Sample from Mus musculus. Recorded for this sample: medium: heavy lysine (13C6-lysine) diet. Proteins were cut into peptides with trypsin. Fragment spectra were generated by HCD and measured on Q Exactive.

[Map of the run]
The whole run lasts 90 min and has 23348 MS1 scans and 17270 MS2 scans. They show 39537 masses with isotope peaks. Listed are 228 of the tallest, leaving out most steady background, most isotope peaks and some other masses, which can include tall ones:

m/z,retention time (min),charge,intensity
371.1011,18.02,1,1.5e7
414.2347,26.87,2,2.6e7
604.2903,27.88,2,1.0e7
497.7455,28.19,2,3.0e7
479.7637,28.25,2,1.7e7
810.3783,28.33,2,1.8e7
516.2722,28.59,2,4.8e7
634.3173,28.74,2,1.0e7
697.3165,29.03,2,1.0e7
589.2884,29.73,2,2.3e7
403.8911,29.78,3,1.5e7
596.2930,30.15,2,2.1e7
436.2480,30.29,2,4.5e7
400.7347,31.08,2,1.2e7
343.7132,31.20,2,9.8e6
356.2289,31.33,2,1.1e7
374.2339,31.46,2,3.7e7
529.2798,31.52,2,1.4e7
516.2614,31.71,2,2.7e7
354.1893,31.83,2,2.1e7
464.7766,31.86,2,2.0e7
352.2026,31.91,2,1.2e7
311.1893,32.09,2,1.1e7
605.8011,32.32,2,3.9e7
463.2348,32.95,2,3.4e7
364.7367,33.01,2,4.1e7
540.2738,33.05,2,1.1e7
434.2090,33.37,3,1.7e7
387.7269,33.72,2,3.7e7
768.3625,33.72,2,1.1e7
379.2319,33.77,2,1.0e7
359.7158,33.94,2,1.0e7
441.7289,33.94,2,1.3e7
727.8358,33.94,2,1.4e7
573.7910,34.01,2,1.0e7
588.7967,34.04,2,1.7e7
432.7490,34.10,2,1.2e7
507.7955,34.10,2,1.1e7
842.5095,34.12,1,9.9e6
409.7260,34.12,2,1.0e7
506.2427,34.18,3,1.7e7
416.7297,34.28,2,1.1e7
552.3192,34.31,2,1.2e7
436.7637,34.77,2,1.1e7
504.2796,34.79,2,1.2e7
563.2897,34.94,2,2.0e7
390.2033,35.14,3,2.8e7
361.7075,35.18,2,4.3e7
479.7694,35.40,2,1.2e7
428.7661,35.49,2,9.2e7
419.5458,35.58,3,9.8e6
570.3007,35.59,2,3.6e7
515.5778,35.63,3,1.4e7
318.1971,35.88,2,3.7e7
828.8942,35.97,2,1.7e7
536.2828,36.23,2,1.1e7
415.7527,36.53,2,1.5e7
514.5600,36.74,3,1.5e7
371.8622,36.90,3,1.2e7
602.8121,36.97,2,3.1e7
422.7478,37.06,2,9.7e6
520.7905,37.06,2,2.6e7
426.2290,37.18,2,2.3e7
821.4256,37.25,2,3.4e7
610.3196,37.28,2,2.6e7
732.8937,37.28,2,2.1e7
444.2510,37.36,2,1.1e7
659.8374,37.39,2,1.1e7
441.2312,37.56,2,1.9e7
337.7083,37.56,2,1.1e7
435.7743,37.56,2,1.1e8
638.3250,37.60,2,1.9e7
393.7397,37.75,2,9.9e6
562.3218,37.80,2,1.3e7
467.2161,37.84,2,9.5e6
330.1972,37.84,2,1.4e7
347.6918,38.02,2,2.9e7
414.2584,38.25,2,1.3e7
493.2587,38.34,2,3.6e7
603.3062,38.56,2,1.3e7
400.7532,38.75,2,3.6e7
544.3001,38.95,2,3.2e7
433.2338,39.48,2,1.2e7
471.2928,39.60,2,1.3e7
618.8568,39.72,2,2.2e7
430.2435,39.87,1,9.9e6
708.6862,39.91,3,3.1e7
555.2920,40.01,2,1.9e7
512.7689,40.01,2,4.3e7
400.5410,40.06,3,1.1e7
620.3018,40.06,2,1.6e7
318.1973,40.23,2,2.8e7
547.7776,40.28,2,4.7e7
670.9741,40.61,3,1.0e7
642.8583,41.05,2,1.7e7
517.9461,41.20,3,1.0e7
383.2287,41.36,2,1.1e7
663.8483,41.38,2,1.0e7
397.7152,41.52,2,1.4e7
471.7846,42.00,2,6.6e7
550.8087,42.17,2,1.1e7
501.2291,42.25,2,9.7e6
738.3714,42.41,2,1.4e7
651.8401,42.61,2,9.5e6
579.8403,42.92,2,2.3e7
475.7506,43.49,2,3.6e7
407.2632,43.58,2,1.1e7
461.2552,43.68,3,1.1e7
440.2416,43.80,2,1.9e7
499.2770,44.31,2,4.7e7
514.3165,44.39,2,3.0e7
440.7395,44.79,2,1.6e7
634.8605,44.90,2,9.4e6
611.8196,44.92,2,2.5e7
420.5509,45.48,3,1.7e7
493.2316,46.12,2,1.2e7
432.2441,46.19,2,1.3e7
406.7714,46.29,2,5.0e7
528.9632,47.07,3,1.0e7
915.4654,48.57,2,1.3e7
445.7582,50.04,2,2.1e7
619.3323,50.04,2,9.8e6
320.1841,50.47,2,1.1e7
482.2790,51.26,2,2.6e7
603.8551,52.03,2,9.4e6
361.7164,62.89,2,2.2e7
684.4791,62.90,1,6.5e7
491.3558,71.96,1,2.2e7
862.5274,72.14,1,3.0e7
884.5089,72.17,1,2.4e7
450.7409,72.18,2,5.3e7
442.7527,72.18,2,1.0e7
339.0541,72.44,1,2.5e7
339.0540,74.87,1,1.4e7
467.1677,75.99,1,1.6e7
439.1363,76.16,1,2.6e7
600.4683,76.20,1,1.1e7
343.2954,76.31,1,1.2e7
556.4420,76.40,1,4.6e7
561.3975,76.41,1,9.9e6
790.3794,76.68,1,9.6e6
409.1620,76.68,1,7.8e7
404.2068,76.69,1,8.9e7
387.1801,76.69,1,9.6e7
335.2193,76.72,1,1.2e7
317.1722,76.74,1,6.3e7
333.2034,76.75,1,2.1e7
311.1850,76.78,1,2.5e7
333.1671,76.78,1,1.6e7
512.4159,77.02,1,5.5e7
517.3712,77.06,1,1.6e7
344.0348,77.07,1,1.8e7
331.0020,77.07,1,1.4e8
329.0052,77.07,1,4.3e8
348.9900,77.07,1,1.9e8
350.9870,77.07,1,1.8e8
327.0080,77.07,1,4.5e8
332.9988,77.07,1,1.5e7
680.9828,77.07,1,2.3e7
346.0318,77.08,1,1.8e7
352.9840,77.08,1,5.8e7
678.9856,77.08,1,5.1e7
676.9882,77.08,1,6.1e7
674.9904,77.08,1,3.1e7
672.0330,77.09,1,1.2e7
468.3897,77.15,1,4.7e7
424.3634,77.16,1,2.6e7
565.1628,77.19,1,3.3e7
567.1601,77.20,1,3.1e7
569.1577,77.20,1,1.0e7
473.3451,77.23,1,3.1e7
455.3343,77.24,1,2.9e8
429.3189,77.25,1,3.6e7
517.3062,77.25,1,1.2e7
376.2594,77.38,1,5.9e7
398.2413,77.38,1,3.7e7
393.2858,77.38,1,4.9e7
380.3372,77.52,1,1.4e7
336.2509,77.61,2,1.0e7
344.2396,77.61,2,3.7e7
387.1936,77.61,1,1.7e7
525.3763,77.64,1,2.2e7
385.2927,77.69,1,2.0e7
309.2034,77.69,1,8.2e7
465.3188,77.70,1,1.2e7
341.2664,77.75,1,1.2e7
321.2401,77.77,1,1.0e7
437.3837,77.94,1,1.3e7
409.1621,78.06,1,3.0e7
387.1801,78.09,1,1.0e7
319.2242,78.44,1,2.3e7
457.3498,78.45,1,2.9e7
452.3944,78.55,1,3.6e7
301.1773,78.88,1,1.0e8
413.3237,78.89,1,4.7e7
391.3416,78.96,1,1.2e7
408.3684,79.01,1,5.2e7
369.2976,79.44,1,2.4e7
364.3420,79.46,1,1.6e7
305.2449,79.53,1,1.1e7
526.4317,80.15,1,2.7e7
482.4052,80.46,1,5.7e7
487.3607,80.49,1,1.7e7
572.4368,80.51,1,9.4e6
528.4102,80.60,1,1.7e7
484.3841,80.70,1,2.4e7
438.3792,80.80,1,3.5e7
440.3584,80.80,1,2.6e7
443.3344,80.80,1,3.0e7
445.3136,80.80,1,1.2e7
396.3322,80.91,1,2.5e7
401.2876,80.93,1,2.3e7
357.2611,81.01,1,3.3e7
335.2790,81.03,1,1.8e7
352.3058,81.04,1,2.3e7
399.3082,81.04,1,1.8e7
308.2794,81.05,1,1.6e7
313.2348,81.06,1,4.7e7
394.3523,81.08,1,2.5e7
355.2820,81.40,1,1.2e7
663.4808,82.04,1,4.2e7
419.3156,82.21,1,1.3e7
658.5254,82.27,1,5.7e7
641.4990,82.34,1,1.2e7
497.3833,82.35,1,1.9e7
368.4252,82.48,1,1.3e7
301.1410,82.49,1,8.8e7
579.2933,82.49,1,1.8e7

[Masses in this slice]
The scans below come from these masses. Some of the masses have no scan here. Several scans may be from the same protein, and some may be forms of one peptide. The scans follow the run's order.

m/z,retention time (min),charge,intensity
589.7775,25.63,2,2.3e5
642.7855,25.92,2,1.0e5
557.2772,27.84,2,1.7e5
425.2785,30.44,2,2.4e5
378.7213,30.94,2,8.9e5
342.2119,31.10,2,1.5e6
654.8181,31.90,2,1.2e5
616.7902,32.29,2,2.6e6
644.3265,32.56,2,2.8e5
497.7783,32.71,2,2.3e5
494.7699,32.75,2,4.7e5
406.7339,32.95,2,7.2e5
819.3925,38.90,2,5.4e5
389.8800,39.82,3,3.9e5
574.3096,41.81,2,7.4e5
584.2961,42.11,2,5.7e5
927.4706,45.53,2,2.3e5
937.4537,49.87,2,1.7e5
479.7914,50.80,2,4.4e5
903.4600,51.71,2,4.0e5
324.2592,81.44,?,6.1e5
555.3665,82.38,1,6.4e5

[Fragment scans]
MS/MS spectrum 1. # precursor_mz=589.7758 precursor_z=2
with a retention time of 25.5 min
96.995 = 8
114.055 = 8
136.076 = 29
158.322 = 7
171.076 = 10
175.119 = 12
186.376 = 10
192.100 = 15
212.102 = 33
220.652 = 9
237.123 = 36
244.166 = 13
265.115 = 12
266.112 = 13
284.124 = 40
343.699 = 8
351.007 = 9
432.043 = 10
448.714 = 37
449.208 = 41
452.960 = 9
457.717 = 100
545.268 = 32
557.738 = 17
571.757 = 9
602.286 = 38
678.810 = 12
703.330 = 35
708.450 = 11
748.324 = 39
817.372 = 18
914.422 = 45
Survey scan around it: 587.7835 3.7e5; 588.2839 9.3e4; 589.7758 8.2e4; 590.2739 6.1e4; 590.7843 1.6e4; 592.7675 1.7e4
Putative peptide: YTPNTGPSADR - 99%
Source protein: MAM domain-containing glycosylphosphatidylinositol anchor protein 2 (Mdga2, Q3UV20)
Peak labels:
- imm(Y), 136.076
- y1, 175.119
- internal PN, 212.102
- a2, 237.123
- b2, 265.115
- y9-H2O(2+), 448.714
- y9-NH3(2+), 449.208
- y9(2+), 457.717
- y5, 545.268
- y6, 602.286
- y7, 703.330
- y8, 817.372
- y9, 914.422

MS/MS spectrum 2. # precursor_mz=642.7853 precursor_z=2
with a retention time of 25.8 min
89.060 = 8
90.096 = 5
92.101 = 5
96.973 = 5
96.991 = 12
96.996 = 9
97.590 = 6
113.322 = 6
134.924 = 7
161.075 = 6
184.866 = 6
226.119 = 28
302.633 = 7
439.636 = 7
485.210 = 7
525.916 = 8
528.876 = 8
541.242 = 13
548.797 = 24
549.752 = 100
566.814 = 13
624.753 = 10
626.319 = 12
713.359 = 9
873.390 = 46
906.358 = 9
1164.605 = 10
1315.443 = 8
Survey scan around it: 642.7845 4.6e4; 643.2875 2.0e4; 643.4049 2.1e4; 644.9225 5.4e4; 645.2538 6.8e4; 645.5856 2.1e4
Putative peptide: GEPQC(cam)SPEGPAR - 90%
Source protein: Potassium/sodium hyperpolarization-activated cyclic nucleotide-gated channel 2 (Hcn2, O88703)
Peak labels:
- internal PQ, 226.119
- y10-NH3(2+), 541.242
- y10(2+), 549.752
- y6, 626.319
- y7, 713.359
- y8, 873.390

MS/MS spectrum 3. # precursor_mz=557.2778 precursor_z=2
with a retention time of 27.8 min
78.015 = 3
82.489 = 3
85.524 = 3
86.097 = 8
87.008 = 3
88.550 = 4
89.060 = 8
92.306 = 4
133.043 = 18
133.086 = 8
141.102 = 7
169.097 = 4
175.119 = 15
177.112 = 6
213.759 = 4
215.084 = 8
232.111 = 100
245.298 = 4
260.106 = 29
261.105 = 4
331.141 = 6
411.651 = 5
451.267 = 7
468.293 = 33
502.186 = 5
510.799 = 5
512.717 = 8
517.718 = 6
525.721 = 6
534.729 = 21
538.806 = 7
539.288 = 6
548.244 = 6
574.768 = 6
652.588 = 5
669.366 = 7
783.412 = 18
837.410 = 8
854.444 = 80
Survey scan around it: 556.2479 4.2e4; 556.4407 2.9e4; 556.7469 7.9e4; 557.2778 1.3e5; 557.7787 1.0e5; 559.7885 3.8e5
Putative peptide: C(cam)VANSNPPVR - 99%
Source protein: MAM domain-containing glycosylphosphatidylinositol anchor protein 2 (Mdga2, Q3UV20)
Peak labels:
- a1, 133.043
- y1, 175.119
- a2, 232.111
- b2, 260.106
- b3, 331.141
- y4-NH3, 451.267
- y4, 468.293
- y6, 669.366
- y7, 783.412
- y8-NH3, 837.410
- y8, 854.444

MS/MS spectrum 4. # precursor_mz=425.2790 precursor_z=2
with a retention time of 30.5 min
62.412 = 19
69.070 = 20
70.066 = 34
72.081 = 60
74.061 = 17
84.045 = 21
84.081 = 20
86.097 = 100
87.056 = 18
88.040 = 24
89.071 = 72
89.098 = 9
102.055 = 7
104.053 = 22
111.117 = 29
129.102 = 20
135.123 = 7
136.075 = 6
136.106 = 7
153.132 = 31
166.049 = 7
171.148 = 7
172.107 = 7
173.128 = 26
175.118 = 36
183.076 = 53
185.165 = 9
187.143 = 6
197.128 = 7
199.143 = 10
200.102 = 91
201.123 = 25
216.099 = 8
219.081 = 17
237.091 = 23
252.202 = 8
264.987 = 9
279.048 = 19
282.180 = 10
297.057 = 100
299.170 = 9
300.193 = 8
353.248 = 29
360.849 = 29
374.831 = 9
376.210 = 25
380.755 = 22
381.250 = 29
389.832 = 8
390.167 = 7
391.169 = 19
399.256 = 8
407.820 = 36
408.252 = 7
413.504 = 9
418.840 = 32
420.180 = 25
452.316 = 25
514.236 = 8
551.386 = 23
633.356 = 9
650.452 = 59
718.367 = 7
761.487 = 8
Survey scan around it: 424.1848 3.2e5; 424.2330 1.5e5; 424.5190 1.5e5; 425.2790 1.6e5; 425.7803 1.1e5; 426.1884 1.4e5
Putative peptide: AQVVVTVK(+6) - 99%
Source protein: Protocadherin 1 (Pcdh1, F7BJK1)
Peak labels:
- imm(V), 72.081
- imm(T), 74.061
- imm(Q-NH3), 84.045
- y1-H2O, 135.123
- y1-NH3, 136.106
- y1, 153.132
- a2, 172.107
- b2-NH3, 183.076
- b2, 200.102
- y2, 252.202
- internal VVT-H2O, 282.180
- b3, 299.170
- internal VVT, 300.193
- y3, 353.248
- y7-H2O(2+), 380.755
- internal VVVT, 399.256
- y4, 452.316
- y5, 551.386
- y6, 650.452
- y7-NH3, 761.487

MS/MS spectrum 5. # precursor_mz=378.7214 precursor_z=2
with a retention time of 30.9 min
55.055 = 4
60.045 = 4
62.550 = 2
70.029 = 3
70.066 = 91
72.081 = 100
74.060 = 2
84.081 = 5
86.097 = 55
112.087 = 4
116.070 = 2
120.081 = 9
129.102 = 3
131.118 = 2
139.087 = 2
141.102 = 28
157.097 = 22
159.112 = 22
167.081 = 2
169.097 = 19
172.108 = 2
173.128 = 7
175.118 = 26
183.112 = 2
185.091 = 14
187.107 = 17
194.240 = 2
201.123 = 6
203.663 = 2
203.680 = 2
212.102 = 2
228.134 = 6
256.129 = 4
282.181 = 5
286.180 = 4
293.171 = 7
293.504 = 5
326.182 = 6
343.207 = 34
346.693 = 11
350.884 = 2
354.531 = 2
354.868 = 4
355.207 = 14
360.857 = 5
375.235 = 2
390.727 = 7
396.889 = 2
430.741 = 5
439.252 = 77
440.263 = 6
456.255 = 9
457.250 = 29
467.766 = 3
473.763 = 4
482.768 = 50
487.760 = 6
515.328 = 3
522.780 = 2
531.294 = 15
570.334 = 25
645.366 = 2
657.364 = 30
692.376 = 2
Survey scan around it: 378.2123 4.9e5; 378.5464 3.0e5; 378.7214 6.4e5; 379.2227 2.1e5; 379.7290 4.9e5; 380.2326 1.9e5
Putative peptide: VSLNPAR - 98%
Source protein: Coronin-7 (Coro7, Q9D2V7)
Peak labels:
- imm(S), 60.045
- imm(P), 70.066
- imm(V), 72.081
- imm(L/I), 86.097
- imm(R-NH3), 112.087
- a2, 159.112
- b2-H2O, 169.097
- internal SL-CO, 173.128
- y1, 175.118
- internal SL-H2O, 183.112
- b2, 187.107
- internal SL, 201.123
- internal NP, 212.102
- internal LN, 228.134
- b3-H2O, 282.181
- y3-NH3, 326.182
- y3, 343.207
- y4, 457.250
- y5, 570.334
- y6, 657.364

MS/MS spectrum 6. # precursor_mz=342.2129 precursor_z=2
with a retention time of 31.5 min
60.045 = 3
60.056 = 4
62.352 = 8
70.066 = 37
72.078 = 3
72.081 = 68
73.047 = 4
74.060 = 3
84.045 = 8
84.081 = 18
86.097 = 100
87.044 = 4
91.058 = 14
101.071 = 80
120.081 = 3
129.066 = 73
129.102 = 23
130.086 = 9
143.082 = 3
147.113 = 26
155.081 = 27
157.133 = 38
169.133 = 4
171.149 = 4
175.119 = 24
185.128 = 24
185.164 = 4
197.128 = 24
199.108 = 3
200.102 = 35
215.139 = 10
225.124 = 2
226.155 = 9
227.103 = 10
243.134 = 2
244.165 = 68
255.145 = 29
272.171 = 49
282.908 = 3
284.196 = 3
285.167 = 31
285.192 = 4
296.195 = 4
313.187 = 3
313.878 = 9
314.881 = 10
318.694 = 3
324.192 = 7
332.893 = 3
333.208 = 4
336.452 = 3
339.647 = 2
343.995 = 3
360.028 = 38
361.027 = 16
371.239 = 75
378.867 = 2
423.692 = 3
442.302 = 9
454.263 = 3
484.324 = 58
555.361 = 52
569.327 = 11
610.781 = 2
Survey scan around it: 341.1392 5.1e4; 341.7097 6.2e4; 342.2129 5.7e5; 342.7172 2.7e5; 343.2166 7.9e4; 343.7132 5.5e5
Putative peptide: GAALVPR - 95%
Source protein: Coronin-7 (Coro7, Q9D2V7)
Peak labels:
- imm(P), 70.066
- imm(V), 72.081
- imm(L/I), 86.097
- a2, 101.071
- b2, 129.066
- internal AA, 143.082
- internal AL-CO, 157.133
- internal VP-CO, 169.133
- y1, 175.119
- internal AL, 185.128
- internal VP, 197.128
- b3, 200.102
- y2-NH3, 255.145
- y2, 272.171
- internal ALV, 284.196
- a4, 285.192
- b4, 313.187
- p-H2O(2+), 333.208
- y3, 371.239
- y4, 484.324
- y5, 555.361

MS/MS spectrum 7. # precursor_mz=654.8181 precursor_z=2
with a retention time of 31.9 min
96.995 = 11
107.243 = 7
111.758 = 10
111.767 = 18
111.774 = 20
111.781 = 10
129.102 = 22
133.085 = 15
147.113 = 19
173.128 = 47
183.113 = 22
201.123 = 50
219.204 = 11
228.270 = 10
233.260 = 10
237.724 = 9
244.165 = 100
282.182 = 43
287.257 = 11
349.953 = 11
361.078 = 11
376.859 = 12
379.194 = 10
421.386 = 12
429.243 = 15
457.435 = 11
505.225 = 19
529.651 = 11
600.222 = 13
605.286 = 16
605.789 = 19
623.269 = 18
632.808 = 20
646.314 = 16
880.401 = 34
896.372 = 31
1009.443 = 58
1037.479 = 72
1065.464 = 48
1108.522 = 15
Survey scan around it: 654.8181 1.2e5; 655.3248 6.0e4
Putative peptide: VTVLDTNDNAPK, carrying a sodium ion in place of a proton (+21.982 Da) at an undetermined site - 90%
Source protein: Protocadherin 1 (Pcdh1, F7BJK1)
Peak labels:
- y1-H2O, 129.102
- y1, 147.113
- a2, 173.128
- b2-H2O, 183.113
- b2, 201.123
- y2, 244.165
- b3-H2O, 282.182
- y4, 429.243
- y9(2+), 505.225
- y11(2+), 605.286
- y11(2+) isotope, 605.789
- p-NH3(2+), 646.314
- b8, 880.401
- y8, 896.372
- y9, 1009.443
- a10, 1037.479
- b10, 1065.464
- y10, 1108.522

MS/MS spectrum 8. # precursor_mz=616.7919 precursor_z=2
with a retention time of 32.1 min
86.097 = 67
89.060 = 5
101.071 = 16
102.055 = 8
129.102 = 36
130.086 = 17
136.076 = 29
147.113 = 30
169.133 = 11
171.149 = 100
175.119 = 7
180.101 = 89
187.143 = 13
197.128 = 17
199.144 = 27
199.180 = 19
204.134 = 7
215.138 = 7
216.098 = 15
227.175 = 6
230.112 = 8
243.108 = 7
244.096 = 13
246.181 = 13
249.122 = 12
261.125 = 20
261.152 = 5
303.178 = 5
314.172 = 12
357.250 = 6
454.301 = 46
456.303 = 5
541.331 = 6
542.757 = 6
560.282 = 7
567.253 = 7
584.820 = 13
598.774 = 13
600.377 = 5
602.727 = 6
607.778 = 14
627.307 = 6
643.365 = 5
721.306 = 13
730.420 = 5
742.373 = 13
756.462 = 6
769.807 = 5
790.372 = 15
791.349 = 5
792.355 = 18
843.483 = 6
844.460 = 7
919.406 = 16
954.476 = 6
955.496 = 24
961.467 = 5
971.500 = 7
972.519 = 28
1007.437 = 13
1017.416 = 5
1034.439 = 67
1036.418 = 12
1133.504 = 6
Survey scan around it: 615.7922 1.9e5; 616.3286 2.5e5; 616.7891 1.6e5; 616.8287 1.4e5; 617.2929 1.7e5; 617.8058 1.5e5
Putative peptide: VVDYQNGFYK - 30%; or anything else - 70%
Source protein: Family with sequence similarity 55, member C (Nxpe3, B9EKK6), if the peptide is right
Peak labels:
- imm(Q), 101.071
- y1-H2O, 129.102
- y1-NH3, 130.086
- imm(Y), 136.076
- y1, 147.113
- a2, 171.149
- b2, 199.144
- b3, 314.172
- y8-NH3, 1017.416
- y8, 1034.439
- y9, 1133.504

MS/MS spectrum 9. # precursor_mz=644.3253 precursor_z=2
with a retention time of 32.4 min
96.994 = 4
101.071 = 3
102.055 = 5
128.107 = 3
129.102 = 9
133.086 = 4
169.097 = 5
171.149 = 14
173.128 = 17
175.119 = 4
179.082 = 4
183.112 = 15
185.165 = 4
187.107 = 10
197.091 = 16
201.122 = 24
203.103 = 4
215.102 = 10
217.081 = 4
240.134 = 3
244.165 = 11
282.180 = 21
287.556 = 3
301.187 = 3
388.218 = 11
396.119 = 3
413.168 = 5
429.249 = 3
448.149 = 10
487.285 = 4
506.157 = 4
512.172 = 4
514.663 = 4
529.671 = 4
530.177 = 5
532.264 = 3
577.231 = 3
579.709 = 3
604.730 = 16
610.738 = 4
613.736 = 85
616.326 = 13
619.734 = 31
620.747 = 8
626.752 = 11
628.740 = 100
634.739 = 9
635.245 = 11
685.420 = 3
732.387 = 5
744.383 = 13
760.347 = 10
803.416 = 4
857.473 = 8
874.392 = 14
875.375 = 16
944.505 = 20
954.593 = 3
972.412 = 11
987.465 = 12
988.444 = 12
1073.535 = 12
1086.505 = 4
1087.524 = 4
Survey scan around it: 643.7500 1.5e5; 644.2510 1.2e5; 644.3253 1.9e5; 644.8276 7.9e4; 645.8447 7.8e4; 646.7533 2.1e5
Compared with scan 7, this peptide measures about 20.99 Da lighter. Recurring here: scan 7's b2, y2 and y4. Shifted by that mass: scan 7's y8 to 875.375, y9 to 988.444, y10 to 1087.524.
Putative peptide: VTVLDTN(deam)DNAPK - 80%; or VTVLDTNDN(deam)APK - 10%
These differ only in where the modification sits.
Source protein: Protocadherin 1 (Pcdh1, F7BJK1)
Peak labels under the best match:
- y1-H2O, 129.102
- a2, 173.128
- b2-H2O, 183.112
- b2, 201.122
- y2, 244.165
- b3-H2O, 282.180
- y4, 429.249
- b7, 744.383
- y7, 760.347
- y8, 875.375
- y9, 988.444
- y10, 1087.524

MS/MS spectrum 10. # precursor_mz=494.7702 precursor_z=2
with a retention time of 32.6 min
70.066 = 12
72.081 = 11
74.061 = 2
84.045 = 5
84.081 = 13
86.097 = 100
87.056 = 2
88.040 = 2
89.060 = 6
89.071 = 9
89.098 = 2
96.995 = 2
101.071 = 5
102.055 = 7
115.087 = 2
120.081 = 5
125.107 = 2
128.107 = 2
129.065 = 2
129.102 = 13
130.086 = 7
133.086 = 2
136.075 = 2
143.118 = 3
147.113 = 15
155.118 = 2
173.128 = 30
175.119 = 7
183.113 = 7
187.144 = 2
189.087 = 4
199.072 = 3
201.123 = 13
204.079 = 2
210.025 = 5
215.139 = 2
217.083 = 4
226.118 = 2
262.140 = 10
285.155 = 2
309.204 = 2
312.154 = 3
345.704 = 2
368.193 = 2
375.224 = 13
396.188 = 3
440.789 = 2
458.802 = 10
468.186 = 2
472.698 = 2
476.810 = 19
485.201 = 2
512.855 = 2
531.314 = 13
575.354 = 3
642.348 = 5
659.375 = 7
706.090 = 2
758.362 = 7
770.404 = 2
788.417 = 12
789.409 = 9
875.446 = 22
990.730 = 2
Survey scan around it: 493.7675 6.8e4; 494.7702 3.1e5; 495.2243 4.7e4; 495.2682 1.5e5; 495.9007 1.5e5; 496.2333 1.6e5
Putative peptide: LSEQGVLDK - 99%
Source protein: Glutamate receptor 1 (Gria1, P23818) (or a close relative)
Peak labels:
- imm(V), 72.081
- imm(E-H2O), 84.045
- imm(K-NH3), 84.081
- imm(L/I), 86.097
- imm(D), 88.040
- imm(Q), 101.071
- imm(E), 102.055
- y1-H2O, 129.102
- y1-NH3, 130.086
- y1, 147.113
- a2, 173.128
- b2-H2O, 183.113
- internal SE-CO, 189.087
- internal SE-H2O, 199.072
- b2, 201.123
- internal SE, 217.083
- y2, 262.140
- internal QGV, 285.155
- b3-H2O, 312.154
- y3, 375.224
- y5, 531.314
- y6-NH3, 642.348
- y6, 659.375
- y7-H2O, 770.404
- y7, 788.417
- y8, 875.446

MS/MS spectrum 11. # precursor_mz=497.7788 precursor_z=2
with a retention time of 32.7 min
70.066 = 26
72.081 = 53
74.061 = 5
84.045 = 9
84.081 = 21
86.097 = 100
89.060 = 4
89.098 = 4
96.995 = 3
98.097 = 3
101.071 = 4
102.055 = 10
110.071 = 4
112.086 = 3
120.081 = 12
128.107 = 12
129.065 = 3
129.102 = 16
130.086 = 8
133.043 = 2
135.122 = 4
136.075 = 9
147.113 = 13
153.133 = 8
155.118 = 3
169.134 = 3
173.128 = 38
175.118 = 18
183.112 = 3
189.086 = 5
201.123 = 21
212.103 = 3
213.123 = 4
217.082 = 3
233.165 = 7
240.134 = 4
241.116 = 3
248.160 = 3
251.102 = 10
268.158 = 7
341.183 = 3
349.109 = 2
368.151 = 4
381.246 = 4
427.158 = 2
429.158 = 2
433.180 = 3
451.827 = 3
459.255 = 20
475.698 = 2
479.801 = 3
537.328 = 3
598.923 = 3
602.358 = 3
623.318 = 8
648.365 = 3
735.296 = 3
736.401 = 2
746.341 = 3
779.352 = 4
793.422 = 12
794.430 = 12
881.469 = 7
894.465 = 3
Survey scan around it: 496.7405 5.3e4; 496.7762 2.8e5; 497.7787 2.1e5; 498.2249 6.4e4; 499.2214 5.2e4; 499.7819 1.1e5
Compared with scan 10, this peptide measures about 6.02 Da heavier. Recurring here: scan 10's b2. Shifted by that mass: scan 10's y1 to 153.133, y2 to 268.158, y3 to 381.246, y5 to 537.328, y7 to 794.430.
Putative peptide: LSEQGVLDK(+6) - 80%; or anything else - 20%
Source protein: Glutamate receptor 1 (Gria1, P23818) (or a close relative), if the peptide is right
Peak labels:
- imm(V), 72.081
- imm(E-H2O), 84.045
- imm(L/I), 86.097
- imm(Q), 101.071
- imm(E), 102.055
- y1-H2O, 135.122
- y1, 153.133
- a2, 173.128
- b2-H2O, 183.112
- internal SE-CO, 189.086
- b2, 201.123
- internal SE, 217.082
- y2, 268.158
- y3, 381.246
- y5, 537.328
- y6-NH3, 648.365
- y7, 794.430
- y8, 881.469

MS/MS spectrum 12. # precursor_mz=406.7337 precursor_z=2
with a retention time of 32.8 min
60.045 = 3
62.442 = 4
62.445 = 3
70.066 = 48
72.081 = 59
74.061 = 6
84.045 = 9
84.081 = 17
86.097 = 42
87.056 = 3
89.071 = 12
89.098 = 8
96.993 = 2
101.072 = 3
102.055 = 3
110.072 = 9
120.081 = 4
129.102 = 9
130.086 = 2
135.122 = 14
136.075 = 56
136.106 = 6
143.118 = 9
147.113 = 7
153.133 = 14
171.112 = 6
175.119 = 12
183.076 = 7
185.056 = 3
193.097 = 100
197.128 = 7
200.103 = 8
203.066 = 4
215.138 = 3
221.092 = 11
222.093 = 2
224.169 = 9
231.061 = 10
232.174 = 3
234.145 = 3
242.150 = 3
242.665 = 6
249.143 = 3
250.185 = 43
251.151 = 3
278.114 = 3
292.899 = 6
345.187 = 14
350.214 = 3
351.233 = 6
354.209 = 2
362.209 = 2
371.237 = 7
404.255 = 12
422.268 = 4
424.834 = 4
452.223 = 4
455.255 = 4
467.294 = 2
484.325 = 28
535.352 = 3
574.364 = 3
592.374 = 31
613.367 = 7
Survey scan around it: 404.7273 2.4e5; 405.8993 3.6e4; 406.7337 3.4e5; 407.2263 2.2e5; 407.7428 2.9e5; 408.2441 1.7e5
Putative peptide: GYGIATPK(+6) - 99%
Source protein: Glutamate receptor 1 (Gria1, P23818) (or a close relative)
Peak labels:
- imm(P), 70.066
- imm(T), 74.061
- imm(L/I), 86.097
- y1-H2O, 135.122
- imm(Y), 136.075
- y1-NH3, 136.106
- internal GI-CO, 143.118
- y1, 153.133
- internal GI, 171.112
- a2, 193.097
- b2, 221.092
- b2 isotope, 222.093
- y2-H2O, 232.174
- internal GIA, 242.150
- y2, 250.185
- b3, 278.114
- y3, 351.233
- y4-H2O, 404.255
- y4, 422.268
- y5, 535.352
- y6-H2O, 574.364
- y6, 592.374

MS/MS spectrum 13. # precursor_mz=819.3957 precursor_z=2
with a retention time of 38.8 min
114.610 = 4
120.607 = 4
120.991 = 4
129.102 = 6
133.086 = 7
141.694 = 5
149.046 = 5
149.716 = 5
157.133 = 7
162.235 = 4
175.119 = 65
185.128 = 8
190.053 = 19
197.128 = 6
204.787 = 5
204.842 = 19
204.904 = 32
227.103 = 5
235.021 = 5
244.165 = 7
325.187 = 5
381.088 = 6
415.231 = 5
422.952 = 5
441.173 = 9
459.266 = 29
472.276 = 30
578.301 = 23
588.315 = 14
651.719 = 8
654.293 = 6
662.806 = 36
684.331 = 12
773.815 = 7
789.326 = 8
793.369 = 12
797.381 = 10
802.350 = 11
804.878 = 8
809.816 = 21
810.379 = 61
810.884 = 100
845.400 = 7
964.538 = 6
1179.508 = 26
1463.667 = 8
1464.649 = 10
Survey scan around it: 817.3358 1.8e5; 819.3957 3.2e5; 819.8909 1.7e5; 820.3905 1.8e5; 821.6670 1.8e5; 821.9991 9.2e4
Putative peptide: no peptide assigned

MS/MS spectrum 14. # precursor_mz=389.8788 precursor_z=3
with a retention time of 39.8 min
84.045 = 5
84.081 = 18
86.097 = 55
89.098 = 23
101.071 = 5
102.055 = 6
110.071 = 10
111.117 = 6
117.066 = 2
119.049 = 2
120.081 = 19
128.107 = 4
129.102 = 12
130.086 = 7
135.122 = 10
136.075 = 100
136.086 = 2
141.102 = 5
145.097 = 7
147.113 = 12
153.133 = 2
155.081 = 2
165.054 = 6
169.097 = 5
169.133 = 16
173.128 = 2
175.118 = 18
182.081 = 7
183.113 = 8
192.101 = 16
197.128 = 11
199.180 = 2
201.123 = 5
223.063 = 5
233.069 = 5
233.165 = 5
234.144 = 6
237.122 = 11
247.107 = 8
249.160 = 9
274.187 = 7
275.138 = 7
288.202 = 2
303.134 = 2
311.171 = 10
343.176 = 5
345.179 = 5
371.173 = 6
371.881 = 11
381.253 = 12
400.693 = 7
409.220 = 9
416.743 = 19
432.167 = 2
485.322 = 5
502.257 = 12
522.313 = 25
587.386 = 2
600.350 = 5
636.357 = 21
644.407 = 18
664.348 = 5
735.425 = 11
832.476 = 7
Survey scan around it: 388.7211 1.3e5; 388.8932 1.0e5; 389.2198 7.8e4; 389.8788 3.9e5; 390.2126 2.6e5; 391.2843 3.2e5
Putative peptide: YTAPVNPHLR - 99%
Source protein: MAM domain-containing glycosylphosphatidylinositol anchor protein 2 (Mdga2, Q3UV20)
Peak labels:
- imm(L/I), 86.097
- imm(H), 110.071
- imm(Y), 136.075
- internal AP-CO, 141.102
- internal AP, 169.097
- internal PV-CO, 169.133
- y1, 175.118
- internal PV, 197.128
- a2, 237.122
- b2-H2O, 247.107
- y2, 288.202
- internal PVN, 311.171
- y7(2+), 416.743
- y4, 522.313
- y5, 636.357
- y6, 735.425
- y7, 832.476

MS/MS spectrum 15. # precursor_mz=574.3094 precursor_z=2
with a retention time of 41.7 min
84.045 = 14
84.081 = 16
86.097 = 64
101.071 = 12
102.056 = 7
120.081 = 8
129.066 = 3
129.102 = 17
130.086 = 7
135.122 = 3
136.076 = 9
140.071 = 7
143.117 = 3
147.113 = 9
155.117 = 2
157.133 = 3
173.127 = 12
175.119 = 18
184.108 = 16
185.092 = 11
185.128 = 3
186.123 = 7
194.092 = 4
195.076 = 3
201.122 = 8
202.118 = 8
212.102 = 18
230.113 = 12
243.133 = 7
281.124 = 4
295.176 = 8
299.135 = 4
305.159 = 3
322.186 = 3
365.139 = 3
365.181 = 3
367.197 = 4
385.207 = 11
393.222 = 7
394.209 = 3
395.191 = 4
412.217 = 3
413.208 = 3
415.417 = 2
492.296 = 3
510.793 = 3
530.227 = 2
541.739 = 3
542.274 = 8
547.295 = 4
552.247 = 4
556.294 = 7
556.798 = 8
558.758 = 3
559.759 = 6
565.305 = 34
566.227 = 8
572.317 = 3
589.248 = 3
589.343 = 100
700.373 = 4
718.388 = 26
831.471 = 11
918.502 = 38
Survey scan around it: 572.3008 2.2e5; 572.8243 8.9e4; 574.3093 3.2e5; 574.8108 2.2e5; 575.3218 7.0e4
Putative peptide: QTSLEPVAFR - 99%
Source protein: Coronin-7 (Coro7, Q9D2V7)
Peak labels:
- imm(E-H2O), 84.045
- imm(L/I), 86.097
- a1, 101.071
- imm(E), 102.056
- imm(F), 120.081
- internal SL-CO, 173.127
- y1, 175.119
- internal SL, 201.122
- a2, 202.118
- b2-H2O, 212.102
- b2, 230.113
- internal LE, 243.133
- y5(2+), 295.176
- b3-H2O, 299.135
- y2-NH3, 305.159
- y2, 322.186
- y3, 393.222
- b4-H2O, 412.217
- y4, 492.296
- p-H2O(2+), 565.305
- y5-NH3, 572.317
- y5, 589.343
- y6-H2O, 700.373
- y6, 718.388
- y7, 831.471
- y8, 918.502

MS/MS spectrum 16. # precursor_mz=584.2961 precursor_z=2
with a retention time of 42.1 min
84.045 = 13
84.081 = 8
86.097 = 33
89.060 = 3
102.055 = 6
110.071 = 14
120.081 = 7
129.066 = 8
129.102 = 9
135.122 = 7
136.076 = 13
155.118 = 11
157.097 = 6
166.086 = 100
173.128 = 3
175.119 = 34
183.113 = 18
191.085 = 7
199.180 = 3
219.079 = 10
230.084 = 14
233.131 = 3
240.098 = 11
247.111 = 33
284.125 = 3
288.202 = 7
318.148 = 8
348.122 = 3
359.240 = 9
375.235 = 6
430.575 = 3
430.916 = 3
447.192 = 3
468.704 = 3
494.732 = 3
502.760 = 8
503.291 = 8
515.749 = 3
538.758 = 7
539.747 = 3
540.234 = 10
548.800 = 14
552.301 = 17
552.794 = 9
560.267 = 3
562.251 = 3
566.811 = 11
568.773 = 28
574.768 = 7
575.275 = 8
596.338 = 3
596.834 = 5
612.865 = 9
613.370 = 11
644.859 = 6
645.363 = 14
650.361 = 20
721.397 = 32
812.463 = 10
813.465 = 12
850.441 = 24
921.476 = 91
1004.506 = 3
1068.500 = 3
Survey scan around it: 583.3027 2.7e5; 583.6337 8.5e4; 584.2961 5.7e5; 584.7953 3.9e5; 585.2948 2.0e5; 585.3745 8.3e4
Putative peptide: VM(ox)AEAFQSLR - 99%
Source protein: Glutamate receptor 1 (Gria1, P23818)
Peak labels:
- imm(E-H2O), 84.045
- imm(L/I), 86.097
- imm(E), 102.055
- imm(F), 120.081
- y1, 175.119
- b2-CH4SO, 183.113
- b2, 247.111
- y2, 288.202
- b3, 318.148
- internal M(ox)AE, 348.122
- y3, 375.235
- b4, 447.192
- y4, 503.291
- y5, 650.361
- y6, 721.397
- y7, 850.441
- y8, 921.476

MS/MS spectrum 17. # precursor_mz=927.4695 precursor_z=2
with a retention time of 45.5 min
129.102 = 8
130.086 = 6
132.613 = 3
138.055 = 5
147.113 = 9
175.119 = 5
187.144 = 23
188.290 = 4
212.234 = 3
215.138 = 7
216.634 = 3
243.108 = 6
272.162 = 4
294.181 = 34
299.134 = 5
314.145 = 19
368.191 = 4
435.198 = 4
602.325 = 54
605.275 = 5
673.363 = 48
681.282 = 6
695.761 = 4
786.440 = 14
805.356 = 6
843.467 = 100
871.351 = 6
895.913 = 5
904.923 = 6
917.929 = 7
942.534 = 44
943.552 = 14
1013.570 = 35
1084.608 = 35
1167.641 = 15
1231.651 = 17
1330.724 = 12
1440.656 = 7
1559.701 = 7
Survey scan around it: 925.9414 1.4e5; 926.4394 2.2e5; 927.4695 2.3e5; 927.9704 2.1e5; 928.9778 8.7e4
Putative peptide: TIGSTYM(ox)AAVGLAPTAGTR - 99%
Source protein: Adenylate cyclase type 1 (Adcy1, O88444)
Peak labels:
- y1, 175.119
- a2, 187.144
- b2, 215.138
- b3, 272.162
- y6, 602.325
- y7, 673.363
- y8, 786.440
- y9, 843.467
- y10, 942.534
- y11, 1013.570
- y12, 1084.608
- y13-CH4SO, 1167.641
- y13, 1231.651

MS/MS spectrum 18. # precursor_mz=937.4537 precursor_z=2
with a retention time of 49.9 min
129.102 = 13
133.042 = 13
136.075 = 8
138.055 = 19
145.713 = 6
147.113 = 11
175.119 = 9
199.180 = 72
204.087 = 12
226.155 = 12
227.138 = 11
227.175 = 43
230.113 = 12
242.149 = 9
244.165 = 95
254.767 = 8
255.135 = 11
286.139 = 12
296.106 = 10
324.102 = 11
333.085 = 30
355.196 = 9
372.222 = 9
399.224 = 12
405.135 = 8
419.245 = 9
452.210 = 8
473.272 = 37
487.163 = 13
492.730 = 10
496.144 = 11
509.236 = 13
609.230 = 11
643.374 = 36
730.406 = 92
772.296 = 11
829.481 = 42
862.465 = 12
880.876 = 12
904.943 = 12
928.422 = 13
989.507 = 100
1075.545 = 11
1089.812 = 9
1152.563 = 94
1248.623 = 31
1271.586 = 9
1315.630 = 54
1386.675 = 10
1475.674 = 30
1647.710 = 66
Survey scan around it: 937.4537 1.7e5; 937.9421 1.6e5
Putative peptide: ILGDC(cam)YYC(cam)VSGLTQPK - 90%
Source protein: Adenylate cyclase type 1 (Adcy1, O88444)
Peak labels:
- y1-H2O, 129.102
- imm(C(cam)), 133.042
- imm(Y), 136.075
- y1, 147.113
- a2, 199.180
- y2-H2O, 226.155
- y2-NH3, 227.138
- b2, 227.175
- internal TQ, 230.113
- y2, 244.165
- internal LGD, 286.139
- internal C(cam)Y-CO, 296.106
- internal C(cam)Y, 324.102
- internal GDC(cam), 333.085
- y3-NH3, 355.196
- y3, 372.222
- b4, 399.224
- y4, 473.272
- internal C(cam)YY, 487.163
- y6, 643.374
- y7, 730.406
- y8, 829.481
- y9, 989.507
- y10, 1152.563
- y11, 1315.630
- y12, 1475.674
- y14, 1647.710

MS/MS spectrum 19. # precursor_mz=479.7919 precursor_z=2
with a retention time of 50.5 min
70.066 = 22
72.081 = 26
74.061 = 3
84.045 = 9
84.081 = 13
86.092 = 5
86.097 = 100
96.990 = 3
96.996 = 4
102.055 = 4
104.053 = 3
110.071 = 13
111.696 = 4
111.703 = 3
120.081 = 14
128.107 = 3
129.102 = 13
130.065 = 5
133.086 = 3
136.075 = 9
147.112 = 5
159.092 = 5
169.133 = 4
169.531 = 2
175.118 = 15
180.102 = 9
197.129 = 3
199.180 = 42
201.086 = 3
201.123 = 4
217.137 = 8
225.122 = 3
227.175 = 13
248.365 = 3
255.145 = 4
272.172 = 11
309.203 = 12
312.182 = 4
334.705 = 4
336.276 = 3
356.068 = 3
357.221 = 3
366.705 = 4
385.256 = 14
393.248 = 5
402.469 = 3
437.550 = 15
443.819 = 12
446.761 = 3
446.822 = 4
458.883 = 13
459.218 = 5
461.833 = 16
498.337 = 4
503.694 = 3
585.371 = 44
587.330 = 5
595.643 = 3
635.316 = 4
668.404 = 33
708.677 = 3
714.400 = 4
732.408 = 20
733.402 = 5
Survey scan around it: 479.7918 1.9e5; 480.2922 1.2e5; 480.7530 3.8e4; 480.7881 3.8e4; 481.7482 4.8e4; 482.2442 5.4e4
Putative peptide: LLM(ox)SLLPR - 99%
Source protein: Adenylate cyclase type 1 (Adcy1, O88444)
Peak labels:
- imm(P), 70.066
- imm(L/I), 86.097
- imm(M), 104.053
- y1, 175.118
- a2, 199.180
- internal SL, 201.123
- b2, 227.175
- y2-NH3, 255.145
- y2, 272.172
- y6-CH4SO(2+), 334.705
- y6(2+), 366.705
- y3, 385.256
- y4, 498.337
- y5, 585.371
- y6-CH4SO, 668.404
- y6-H2O, 714.400
- y6, 732.408

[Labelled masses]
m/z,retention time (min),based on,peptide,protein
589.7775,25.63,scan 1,YTPNTGPSADR,Mdga2
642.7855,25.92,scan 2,GEPQC(cam)SPEGPAR,Hcn2
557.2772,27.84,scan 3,C(cam)VANSNPPVR,Mdga2
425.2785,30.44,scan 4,AQVVVTVK(+6),Pcdh1
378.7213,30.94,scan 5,VSLNPAR,Coro7
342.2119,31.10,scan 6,GAALVPR,Coro7
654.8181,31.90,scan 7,"VTVLDTNDNAPK, carrying a sodium ion in place of a proton (+21.982 Da) at an undetermined site",Pcdh1
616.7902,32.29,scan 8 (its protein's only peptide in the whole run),VVDYQNGFYK (only a guess),"Nxpe3, if the peptide is right (rests on one peptide)"
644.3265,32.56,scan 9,VTVLDTN(deam)DNAPK (site uncertain),Pcdh1
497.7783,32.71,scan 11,LSEQGVLDK(+6) (uncertain),"Gria1 (or a close relative), if the peptide is right"
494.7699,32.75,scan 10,LSEQGVLDK,Gria1 (or a close relative)
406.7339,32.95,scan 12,GYGIATPK(+6),Gria1 (or a close relative)
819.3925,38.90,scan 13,not assigned,-
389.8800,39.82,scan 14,YTAPVNPHLR,Mdga2
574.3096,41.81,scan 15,QTSLEPVAFR,Coro7
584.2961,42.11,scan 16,VM(ox)AEAFQSLR,Gria1
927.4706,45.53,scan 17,TIGSTYM(ox)AAVGLAPTAGTR,Adcy1
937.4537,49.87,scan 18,ILGDC(cam)YYC(cam)VSGLTQPK,Adcy1
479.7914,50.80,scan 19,LLM(ox)SLLPR,Adcy1
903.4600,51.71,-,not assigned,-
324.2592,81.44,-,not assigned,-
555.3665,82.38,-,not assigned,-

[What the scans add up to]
- Scans 1, 3 and 14: 3 peptides of MAM domain-containing glycosylphosphatidylinositol anchor protein 2 (Mdga2, Q3UV20). These scans cover residues 228-237, 804-813 and 849-859 of its 1025 residues.
- Scans 4, 7 and 9: 2 peptides of Protocadherin 1 (Pcdh1, F7BJK1). These scans cover residues 107-118 and 210-217 of its 1077 residues.
- Scans 5, 6 and 15: 3 peptides of Coronin-7 (Coro7, Q9D2V7). These scans cover residues 311-317, 383-389 and 802-811 of its 922 residues.
- Scans 10, 12 and 16: 3 peptides of Glutamate receptor 1 (Gria1, P23818). These scans cover residues 299-308, 745-752 and 767-775 of its 907 residues. 2 of the peptides could also come from a close relative. Scan 11 may belong here too.
- Scans 17, 18 and 19: 3 peptides of Adenylate cyclase type 1 (Adcy1, O88444). These scans cover residues 265-272, 348-363 and 920-938 of its 1118 residues.